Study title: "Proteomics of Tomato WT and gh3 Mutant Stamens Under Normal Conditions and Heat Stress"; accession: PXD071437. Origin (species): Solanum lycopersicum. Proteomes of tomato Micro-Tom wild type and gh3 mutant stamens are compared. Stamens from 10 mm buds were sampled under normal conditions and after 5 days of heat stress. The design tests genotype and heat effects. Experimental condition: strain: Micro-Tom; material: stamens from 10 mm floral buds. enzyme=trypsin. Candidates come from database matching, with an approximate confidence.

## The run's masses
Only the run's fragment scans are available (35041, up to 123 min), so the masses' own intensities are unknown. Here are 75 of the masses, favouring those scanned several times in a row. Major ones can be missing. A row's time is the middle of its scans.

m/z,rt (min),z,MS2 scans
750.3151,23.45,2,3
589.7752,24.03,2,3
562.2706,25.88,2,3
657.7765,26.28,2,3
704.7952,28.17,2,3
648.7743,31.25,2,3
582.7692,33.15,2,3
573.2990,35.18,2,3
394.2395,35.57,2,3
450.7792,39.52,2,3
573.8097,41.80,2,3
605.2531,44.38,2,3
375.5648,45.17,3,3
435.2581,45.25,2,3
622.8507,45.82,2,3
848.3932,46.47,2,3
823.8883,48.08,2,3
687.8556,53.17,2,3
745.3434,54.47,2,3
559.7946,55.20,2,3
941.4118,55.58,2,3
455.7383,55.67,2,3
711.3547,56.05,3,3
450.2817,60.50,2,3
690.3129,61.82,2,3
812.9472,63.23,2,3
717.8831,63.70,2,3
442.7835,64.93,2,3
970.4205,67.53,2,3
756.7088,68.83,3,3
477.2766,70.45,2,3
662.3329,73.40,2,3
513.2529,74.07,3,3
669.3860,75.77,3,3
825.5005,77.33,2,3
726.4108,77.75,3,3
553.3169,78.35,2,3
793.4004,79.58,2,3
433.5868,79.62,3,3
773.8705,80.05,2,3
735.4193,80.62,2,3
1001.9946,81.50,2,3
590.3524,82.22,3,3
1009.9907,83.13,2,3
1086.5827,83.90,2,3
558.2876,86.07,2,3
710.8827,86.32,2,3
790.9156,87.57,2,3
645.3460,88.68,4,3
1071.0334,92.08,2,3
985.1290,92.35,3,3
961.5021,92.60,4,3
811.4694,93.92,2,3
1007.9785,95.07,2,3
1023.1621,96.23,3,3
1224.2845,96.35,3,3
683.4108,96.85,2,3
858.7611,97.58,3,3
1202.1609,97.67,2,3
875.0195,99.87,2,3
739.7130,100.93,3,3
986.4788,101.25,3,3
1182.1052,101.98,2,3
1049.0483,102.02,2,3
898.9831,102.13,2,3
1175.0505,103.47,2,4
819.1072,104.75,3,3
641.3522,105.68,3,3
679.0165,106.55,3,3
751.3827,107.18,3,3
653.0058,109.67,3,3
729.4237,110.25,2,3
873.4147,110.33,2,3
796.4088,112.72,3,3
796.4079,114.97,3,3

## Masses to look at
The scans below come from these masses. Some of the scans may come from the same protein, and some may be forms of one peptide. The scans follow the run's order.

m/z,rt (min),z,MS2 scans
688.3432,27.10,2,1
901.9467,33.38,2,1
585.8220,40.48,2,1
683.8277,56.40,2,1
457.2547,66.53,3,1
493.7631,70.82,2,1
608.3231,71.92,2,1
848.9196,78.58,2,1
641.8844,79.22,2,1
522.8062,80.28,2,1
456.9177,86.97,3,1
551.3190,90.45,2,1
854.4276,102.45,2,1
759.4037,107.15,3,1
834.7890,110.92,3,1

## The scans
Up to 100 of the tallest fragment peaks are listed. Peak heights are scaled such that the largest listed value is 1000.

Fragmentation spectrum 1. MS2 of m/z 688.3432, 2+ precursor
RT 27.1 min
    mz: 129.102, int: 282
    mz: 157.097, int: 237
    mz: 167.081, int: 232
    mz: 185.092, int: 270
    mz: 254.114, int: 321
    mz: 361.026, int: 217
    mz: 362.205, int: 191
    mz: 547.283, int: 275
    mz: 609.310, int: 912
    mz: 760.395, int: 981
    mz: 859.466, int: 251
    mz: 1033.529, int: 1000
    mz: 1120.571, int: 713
Explained peaks:
y3: 362.205
y5: 547.283
y7: 760.395
y8: 859.466
y10: 1033.529
y11: 1120.571
y12(2+): 609.310
y1-H2O: 129.102
internal-SP-CO: 157.097
internal-SP-H2O: 167.081
internal-SP: 185.092
Possible sequences:
1. ASPSSSVNVNASQK (prob. 0.99)

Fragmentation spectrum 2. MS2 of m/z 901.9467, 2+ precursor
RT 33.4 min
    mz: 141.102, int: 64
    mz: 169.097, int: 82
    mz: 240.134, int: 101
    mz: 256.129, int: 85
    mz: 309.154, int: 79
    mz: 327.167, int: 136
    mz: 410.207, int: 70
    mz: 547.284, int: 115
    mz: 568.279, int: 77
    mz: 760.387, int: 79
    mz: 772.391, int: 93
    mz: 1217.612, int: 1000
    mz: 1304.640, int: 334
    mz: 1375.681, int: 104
Explained peaks:
y5: 547.284
y7: 760.387
y12: 1217.612
y13: 1304.640
y14: 1375.681
y16(2+): 772.391
b5-H2O: 410.207
b7-H2O: 568.279
internal-PA-CO: 141.102
internal-PA: 169.097
internal-PAA: 240.134
internal-SPA: 256.129
internal-SPAA: 327.167
Possible sequences:
1. ATSPAASPSSSVNVNASQK (prob. 0.90)

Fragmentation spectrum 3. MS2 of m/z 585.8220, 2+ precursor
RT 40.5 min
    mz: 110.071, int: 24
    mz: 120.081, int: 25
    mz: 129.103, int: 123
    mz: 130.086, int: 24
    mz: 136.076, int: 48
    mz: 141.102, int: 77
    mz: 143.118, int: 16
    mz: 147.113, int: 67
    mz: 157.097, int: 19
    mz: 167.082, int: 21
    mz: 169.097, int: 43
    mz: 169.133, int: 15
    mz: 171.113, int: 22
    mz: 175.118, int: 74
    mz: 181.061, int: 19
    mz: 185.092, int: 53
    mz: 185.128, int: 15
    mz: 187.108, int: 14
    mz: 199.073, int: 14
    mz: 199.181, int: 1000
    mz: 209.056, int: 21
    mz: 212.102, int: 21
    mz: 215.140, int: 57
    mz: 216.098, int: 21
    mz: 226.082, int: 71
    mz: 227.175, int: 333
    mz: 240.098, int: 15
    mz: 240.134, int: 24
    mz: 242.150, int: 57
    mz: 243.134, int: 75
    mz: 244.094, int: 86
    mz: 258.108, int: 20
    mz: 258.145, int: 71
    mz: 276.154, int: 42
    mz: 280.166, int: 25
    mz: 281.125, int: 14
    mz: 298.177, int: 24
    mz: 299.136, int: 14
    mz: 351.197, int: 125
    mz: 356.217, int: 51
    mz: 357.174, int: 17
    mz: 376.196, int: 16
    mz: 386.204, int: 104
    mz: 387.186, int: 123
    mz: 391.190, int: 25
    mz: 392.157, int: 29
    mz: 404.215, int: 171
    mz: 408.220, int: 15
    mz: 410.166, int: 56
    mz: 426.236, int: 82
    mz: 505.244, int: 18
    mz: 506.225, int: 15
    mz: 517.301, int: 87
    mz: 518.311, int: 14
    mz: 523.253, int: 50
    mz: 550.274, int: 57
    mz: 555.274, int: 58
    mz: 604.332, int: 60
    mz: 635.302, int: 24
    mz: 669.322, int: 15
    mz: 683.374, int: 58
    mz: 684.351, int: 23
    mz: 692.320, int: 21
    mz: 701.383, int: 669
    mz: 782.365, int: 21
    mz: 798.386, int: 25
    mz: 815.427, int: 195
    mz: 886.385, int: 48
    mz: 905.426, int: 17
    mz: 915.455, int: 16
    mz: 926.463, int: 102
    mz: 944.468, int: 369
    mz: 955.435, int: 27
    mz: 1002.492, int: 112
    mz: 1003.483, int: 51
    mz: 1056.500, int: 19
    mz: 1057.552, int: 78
Explained peaks:
y1: 147.113
y2: 276.154
y3: 404.215
y4: 517.301
y5: 604.332
y6: 701.383
y6(2+): 351.197
y7: 815.427
y7(2+): 408.220
y8: 944.468
y9: 1057.552
b2: 227.175
b3: 356.217
y1-H2O: 129.103
y1-NH3: 130.086
y2-H2O: 258.145
y3-H2O: 386.204
y3-NH3: 387.186
y6-H2O: 683.374
y6-NH3: 684.351
y8-H2O: 926.463
a2: 199.181
internal-PS-CO: 157.097
internal-PS-H2O: 167.082
internal-PS: 185.092
internal-NP: 212.102
internal-IE-CO: 215.140
internal-EN-CO: 216.098
internal-EN-H2O: 226.082
internal-QE-H2O: 240.098
internal-IQ: 242.150
internal-IE: 243.134
internal-EN: 244.094
internal-QE: 258.108
internal-PSI-H2O: 280.166
internal-NPS-H2O: 281.125
internal-PSI: 298.177
internal-NPS: 299.136
internal-IEN: 357.174
internal-PSIQ: 426.236
internal-PSIQE: 555.274
Possible sequences:
1. LIENPSIQEK (prob. 0.99)

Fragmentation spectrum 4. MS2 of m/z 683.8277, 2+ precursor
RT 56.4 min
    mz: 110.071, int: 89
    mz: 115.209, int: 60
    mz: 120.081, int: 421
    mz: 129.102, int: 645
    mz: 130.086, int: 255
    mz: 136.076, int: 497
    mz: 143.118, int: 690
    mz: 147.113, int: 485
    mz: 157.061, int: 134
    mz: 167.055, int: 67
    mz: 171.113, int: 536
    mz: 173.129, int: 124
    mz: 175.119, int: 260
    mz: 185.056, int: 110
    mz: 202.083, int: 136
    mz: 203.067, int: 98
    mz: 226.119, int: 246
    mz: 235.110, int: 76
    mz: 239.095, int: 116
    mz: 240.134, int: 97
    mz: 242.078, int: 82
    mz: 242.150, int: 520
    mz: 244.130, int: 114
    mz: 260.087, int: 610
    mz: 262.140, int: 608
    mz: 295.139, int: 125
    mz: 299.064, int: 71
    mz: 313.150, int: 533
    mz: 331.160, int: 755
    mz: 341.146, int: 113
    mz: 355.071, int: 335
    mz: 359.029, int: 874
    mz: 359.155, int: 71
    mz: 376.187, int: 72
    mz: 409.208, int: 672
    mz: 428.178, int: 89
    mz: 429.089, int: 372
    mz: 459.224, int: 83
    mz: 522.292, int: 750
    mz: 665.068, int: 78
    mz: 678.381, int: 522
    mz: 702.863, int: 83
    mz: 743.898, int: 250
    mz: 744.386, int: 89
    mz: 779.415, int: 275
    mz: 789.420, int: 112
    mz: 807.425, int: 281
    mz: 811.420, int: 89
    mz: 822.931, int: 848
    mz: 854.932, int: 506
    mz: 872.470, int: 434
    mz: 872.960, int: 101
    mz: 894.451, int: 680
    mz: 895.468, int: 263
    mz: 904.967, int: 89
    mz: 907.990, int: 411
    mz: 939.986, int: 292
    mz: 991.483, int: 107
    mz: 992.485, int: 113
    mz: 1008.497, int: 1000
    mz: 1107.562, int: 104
Explained peaks: no ion series assigned
Possible sequences: no peptide assigned

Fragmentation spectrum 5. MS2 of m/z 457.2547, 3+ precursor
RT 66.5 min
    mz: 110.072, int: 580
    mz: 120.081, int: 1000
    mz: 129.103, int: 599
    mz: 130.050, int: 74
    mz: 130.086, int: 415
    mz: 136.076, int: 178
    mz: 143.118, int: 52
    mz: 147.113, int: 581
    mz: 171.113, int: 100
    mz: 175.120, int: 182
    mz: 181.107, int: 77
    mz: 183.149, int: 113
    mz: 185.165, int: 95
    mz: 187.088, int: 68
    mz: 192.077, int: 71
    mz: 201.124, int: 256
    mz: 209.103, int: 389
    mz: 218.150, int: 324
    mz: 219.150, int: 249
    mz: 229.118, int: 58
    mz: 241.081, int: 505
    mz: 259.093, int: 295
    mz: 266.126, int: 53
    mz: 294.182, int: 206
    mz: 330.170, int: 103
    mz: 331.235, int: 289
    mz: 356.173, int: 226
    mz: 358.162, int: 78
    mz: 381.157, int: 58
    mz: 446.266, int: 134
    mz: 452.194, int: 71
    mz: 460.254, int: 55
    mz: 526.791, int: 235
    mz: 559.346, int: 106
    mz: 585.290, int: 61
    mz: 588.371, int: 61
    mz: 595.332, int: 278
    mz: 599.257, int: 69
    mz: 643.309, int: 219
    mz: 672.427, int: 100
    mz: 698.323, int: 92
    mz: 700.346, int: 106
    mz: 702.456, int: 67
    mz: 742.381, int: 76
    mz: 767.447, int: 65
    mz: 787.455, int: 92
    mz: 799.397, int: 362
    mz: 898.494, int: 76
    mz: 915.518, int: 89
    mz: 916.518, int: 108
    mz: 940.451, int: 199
Explained peaks:
y1: 147.113
y2: 218.150
y3: 331.235
y4: 446.266
y5: 559.346
y6: 672.427
y7: 787.455
y8: 915.518
y9(2+): 526.791
b6: 698.323
y1-H2O: 129.103
y1-NH3: 130.086
y2-NH3: 201.124
y8-NH3: 898.494
a2: 219.150
internal-AH-CO: 181.107
internal-AH: 209.103
internal-DI: 229.118
internal-HQ: 266.126
internal-FAH: 356.173
immonium H: 110.072
immonium F: 120.081
Possible sequences:
1. VFAHQDILDLAK (prob. 0.99)

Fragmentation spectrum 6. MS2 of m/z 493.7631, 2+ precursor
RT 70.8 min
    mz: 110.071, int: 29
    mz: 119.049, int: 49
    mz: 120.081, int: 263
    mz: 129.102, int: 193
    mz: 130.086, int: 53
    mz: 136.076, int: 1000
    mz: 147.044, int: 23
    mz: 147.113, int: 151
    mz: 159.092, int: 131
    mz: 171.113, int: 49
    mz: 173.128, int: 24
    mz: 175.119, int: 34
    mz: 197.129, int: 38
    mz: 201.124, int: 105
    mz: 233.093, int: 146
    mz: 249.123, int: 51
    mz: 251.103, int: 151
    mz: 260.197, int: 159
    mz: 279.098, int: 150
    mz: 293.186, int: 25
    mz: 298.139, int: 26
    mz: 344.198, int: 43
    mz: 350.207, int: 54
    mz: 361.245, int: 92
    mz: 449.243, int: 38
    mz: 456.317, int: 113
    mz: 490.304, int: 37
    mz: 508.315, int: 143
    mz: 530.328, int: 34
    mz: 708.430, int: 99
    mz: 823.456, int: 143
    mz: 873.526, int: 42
Explained peaks:
y1: 147.113
y2: 260.197
y3: 361.245
y4: 508.315
y6: 708.430
y7: 823.456
b2: 279.098
y1-H2O: 129.102
y1-NH3: 130.086
y4-H2O: 490.304
a2: 251.103
internal-SI-CO: 173.128
internal-SI: 201.124
internal-FT: 249.123
internal-SIFT: 449.243
immonium F: 120.081
immonium Y: 136.076
Possible sequences:
1. YDSIFTLK (prob. 0.99)

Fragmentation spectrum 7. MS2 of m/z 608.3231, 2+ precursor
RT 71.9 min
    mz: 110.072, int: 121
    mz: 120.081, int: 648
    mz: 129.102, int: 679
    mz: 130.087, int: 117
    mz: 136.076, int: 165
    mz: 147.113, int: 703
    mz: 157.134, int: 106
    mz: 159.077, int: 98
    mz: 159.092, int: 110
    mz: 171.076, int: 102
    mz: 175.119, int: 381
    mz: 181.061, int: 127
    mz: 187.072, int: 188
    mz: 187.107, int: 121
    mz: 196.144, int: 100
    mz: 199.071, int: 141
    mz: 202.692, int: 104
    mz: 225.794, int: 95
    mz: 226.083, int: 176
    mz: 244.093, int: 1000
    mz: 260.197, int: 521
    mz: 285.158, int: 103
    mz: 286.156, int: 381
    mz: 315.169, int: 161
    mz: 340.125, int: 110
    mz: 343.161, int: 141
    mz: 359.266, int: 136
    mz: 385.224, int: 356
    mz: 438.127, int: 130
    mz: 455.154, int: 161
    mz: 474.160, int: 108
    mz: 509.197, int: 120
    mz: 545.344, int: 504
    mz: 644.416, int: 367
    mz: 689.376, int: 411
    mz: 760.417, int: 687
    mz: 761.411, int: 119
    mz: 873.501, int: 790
Explained peaks:
y1: 147.113
y2: 260.197
y3: 359.266
y4: 545.344
y5: 644.416
b2: 244.093
y1-H2O: 129.102
y1-NH3: 130.087
b2-H2O: 226.083
b3-H2O: 340.125
b4-H2O: 455.154
internal-VVW: 385.224
immonium W: 159.092
Possible sequences:
1. ENNDVVWVLK (prob. 0.99)

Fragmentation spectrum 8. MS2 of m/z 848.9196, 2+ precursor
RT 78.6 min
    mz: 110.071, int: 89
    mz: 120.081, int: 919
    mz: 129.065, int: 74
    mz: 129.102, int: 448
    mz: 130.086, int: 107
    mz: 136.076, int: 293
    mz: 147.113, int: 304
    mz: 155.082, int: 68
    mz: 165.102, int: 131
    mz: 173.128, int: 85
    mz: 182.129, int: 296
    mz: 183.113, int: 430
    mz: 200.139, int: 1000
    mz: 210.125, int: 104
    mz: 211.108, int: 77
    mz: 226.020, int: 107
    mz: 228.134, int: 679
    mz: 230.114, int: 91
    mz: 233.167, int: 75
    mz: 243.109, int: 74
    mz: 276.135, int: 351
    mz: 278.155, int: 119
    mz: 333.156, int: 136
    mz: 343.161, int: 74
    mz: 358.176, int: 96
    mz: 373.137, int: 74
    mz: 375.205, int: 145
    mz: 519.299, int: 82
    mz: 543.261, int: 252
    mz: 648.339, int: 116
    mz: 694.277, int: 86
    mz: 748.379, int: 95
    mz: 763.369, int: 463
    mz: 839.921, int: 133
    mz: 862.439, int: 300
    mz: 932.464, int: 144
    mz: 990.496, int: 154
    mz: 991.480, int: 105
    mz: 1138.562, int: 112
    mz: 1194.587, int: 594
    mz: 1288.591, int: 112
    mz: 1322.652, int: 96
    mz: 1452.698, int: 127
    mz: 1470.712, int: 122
Explained peaks:
y1: 147.113
y2: 278.155
y4: 519.299
y5: 648.339
y6: 763.369
y7: 862.439
y8: 990.496
y10: 1194.587
y11: 1322.652
b2: 228.134
b3: 375.205
y1-H2O: 129.102
y1-NH3: 130.086
y12-NH3: 1452.698
b2-H2O: 210.125
b2-NH3: 211.108
b3-NH3: 358.176
b5-NH3: 543.261
b11-H2O: 1288.591
a2: 200.139
precursor-H2O(2+): 839.921
internal-FQ: 276.135
internal-FQG: 333.156
internal-QVD: 343.161
internal-DEQ: 373.137
immonium F: 120.081
Possible sequences:
1. QVFQGFQVDEQLMK (prob. 0.99)

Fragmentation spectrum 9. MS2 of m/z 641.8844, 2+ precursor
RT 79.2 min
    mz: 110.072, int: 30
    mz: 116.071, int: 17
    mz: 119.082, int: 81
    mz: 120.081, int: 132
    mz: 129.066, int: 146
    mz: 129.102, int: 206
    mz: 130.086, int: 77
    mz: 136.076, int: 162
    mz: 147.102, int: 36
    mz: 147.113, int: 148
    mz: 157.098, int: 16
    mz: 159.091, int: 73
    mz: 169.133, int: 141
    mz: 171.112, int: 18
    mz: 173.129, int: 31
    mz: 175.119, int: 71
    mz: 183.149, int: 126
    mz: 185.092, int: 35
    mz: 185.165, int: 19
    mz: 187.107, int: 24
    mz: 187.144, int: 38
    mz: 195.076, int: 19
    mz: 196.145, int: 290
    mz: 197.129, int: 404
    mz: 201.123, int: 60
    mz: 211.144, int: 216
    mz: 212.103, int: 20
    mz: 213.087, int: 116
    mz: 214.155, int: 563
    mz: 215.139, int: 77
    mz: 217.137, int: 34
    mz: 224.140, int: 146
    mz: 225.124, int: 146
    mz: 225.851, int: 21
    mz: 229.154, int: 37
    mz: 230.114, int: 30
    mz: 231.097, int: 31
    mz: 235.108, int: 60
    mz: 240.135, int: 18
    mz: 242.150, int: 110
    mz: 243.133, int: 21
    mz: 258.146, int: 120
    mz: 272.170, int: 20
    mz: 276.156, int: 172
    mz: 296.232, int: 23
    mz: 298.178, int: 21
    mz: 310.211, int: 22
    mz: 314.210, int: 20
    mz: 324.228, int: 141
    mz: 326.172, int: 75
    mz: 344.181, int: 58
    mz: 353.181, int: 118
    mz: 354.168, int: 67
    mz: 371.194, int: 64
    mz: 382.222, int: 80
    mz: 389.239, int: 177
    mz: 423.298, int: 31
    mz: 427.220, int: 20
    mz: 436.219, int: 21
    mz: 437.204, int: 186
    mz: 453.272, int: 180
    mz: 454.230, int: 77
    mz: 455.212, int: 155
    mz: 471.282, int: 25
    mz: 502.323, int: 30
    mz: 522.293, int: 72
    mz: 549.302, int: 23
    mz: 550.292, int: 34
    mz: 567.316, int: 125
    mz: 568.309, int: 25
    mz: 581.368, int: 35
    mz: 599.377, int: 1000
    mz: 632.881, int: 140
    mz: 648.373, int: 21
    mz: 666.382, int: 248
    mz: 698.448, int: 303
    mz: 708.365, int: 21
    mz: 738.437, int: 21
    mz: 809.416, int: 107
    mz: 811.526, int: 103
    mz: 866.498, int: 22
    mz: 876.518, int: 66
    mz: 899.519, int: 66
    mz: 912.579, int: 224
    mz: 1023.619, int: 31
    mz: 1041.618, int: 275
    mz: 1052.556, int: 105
Explained peaks:
y1: 147.113
y2: 276.156
y3: 389.239
y4: 502.323
y5: 599.377
y6: 698.448
y7: 811.526
y8: 912.579
y9: 1041.618
b2: 242.150
b3: 371.194
y1-H2O: 129.102
y1-NH3: 130.086
y2-H2O: 258.146
y5-H2O: 581.368
y9-H2O: 1023.619
b2-H2O: 224.140
b2-NH3: 225.124
b3-H2O: 353.181
b3-NH3: 354.168
b4-H2O: 454.230
b4-NH3: 455.212
b5-H2O: 567.316
b6-H2O: 666.382
b8-H2O: 876.518
a2: 214.155
precursor-H2O(2+): 632.881
internal-VP-CO: 169.133
internal-PL-CO: 183.149
internal-TL-CO: 187.144
internal-VP: 197.129
internal-PL: 211.144
internal-ET-H2O: 213.087
internal-TL: 215.139
internal-ET: 231.097
internal-IE: 243.133
internal-LVP: 310.211
internal-TLV: 314.210
internal-PLI: 324.228
internal-IET-H2O: 326.172
internal-IET: 344.181
internal-LVPL: 423.298
internal-PLIE: 453.272
Possible sequences:
1. QIETLVPLIEK (prob. 0.99)

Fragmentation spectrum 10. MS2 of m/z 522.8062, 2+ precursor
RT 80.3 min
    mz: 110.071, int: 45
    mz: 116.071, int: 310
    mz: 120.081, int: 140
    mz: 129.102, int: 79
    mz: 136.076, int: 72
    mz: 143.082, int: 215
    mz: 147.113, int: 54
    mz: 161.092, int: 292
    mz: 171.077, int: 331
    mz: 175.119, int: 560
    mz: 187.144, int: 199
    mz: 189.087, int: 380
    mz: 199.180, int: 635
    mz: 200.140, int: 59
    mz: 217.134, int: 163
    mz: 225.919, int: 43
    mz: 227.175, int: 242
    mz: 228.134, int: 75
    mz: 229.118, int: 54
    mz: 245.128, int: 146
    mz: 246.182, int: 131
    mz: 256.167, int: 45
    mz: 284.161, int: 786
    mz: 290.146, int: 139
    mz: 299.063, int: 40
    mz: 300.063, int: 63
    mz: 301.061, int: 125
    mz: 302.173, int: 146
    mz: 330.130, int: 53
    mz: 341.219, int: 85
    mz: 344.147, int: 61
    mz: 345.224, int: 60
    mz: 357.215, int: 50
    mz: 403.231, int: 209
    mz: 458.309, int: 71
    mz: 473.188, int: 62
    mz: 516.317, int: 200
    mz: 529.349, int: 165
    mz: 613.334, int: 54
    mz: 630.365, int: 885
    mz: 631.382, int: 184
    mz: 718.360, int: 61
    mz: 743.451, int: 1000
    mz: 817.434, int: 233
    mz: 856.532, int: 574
Explained peaks:
y1: 175.119
y2: 290.146
y3: 403.231
y4: 516.317
y5: 630.365
y6: 743.451
y7: 856.532
b2: 189.087
b3: 302.173
y5-NH3: 613.334
b2-H2O: 171.077
b3-H2O: 284.161
a2: 161.092
internal-LL-CO: 199.180
internal-LN-CO: 200.140
internal-LL: 227.175
internal-LN: 228.134
internal-LD: 229.118
internal-LLN: 341.219
Possible sequences:
1. STLLNILDR (prob. 0.99)

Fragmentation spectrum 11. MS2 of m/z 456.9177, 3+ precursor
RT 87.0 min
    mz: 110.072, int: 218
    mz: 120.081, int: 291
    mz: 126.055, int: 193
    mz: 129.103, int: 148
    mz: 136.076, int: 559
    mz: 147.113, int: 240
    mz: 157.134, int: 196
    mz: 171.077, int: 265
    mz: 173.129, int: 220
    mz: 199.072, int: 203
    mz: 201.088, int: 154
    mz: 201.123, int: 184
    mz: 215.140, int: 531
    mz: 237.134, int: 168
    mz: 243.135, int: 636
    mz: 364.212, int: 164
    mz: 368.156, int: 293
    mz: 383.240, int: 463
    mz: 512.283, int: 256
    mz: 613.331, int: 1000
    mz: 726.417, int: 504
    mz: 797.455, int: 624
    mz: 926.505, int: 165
Explained peaks:
y1: 147.113
y3: 383.240
y4: 512.283
y5: 613.331
y6: 726.417
y7: 797.455
y8: 926.505
y1-H2O: 129.103
b2-H2O: 199.072
internal-SL-CO: 173.129
internal-EA: 201.088
internal-SL: 201.123
internal-LT: 215.140
internal-HV: 237.134
internal-LE: 243.135
internal-TEH: 368.156
immonium H: 110.072
Possible sequences:
1. ESLLEALTEHVK (prob. 0.99)

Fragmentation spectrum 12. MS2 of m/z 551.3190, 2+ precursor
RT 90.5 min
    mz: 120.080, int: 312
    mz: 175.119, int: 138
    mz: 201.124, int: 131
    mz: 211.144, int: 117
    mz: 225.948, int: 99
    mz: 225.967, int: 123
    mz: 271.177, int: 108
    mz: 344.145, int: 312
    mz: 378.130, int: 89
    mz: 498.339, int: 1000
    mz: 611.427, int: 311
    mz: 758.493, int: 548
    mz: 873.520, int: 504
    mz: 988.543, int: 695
Explained peaks:
y1: 175.119
y4: 498.339
y5: 611.427
y6: 758.493
y7: 873.520
y8: 988.543
b3: 344.145
y2-NH3: 271.177
a2: 201.124
internal-LP: 211.144
internal-DDF: 378.130
immonium F: 120.080
Possible sequences:
1. IDDFLPILR (prob. 0.99)

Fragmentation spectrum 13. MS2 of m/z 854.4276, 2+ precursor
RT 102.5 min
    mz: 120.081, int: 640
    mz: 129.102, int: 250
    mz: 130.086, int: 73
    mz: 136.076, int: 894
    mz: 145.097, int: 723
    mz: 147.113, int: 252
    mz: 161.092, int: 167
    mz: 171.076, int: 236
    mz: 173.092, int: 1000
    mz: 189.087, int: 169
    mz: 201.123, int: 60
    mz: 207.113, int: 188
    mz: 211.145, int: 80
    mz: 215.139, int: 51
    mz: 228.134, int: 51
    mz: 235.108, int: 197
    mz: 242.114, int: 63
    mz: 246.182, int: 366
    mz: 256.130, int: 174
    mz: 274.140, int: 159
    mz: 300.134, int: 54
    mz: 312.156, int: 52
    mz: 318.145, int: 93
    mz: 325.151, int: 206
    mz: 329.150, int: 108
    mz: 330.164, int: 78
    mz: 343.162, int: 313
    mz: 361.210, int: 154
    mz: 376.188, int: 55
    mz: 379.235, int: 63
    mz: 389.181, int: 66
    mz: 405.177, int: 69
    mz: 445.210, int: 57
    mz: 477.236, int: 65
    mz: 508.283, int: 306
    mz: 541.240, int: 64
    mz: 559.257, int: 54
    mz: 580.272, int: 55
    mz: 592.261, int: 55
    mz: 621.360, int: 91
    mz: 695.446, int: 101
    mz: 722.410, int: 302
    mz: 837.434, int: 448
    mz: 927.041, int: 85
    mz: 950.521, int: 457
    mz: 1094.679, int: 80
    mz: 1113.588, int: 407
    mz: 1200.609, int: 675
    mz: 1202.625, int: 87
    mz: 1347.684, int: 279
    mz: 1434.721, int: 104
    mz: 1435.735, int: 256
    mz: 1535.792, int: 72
Explained peaks:
y1: 147.113
y2: 246.182
y3: 361.210
y4: 508.283
y5: 621.360
y6: 722.410
y7: 837.434
y8: 950.521
y9: 1113.588
y10: 1200.609
y11: 1347.684
y12: 1434.721
y13: 1535.792
b2: 173.092
b3: 274.140
y1-H2O: 129.102
y1-NH3: 130.086
b3-H2O: 256.130
b4-H2O: 343.162
a2: 145.097
internal-TS-CO: 161.092
internal-TS-H2O: 171.076
internal-TS: 189.087
internal-SF-CO: 207.113
internal-TL: 215.139
internal-SF: 235.108
internal-LDT-H2O: 312.156
internal-LDT: 330.164
internal-LFD: 376.188
internal-DTLF: 477.236
immonium F: 120.081
immonium Y: 136.076
Possible sequences:
1. TATSFSYLDTLFDVK (prob. 0.99)

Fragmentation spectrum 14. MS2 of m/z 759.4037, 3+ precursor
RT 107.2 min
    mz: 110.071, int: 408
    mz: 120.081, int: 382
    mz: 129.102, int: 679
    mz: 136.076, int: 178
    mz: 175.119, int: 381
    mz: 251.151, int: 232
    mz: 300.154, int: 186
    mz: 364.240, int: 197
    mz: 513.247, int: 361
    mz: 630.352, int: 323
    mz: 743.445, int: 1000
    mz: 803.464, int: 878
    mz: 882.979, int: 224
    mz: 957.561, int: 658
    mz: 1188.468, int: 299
Relative to scan 10, the neutral mass is about 1231.59 Da heavier. Recurring here: scan 10's y1, y5 and y6.
Explained peaks:
y1: 175.119
y5: 630.352
y6: 743.445
y8: 957.561
b4: 513.247
internal-LH: 251.151
immonium H: 110.071
immonium F: 120.081
Possible sequences:
1. DFLHITDFDKSTLLNILDR (prob. 0.90)

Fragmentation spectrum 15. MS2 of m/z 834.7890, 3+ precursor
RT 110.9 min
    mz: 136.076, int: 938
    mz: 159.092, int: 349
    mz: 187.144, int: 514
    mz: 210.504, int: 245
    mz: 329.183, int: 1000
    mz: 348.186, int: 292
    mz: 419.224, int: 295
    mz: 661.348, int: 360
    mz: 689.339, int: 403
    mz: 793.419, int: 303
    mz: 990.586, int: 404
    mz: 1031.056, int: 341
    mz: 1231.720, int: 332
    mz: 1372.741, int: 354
Explained peaks:
y4: 348.186
y5: 419.224
y8: 793.419
y14: 1372.741
y21(2+): 1031.056
b3: 329.183
a2: 187.144
immonium W: 159.092
Possible sequences:
1. TLNLPPGPPGWPVVGNLFQVAGSGK (prob. 0.90)

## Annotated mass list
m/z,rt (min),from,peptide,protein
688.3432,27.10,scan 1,ASPSSSVNVNASQK,OTC
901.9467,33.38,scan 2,ATSPAASPSSSVNVNASQK,OTC
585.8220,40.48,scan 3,LIENPSIQEK,CYP77A20
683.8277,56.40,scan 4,not assigned,-
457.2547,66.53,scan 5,VFAHQDILDLAK,OTC
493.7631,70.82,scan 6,YDSIFTLK,CYP77A20
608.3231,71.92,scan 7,ENNDVVWVLK,CYP77A20
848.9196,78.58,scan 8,QVFQGFQVDEQLMK,a variant or close relative of OTC
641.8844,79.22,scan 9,QIETLVPLIEK,CYP77A20
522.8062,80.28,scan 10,STLLNILDR,OTC
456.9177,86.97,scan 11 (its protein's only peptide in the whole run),ESLLEALTEHVK,"Protein CutA, chloroplastic (A0A3Q7G584) (rests on one peptide)"
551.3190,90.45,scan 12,IDDFLPILR,CYP77A20
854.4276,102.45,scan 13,TATSFSYLDTLFDVK,CYP77A20
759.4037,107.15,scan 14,DFLHITDFDKSTLLNILDR,OTC
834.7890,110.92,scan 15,TLNLPPGPPGWPVVGNLFQVAGSGK,CYP77A20

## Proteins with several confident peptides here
- Scans 1, 2, 5, 8, 10 and 14: 6 peptides of ornithine carbamoyltransferase (OTC, K4BVE0) or of its close relatives.
- Scans 3, 6, 7, 9, 12, 13 and 15: 7 peptides of Cytochrome P450 77 A20 (CYP77A20, A0A3Q7IPR0). These scans cover residues 28-52, 65-72, 168-177, 220-228, 246-256, 269-283 and 322-331 of its 503 residues.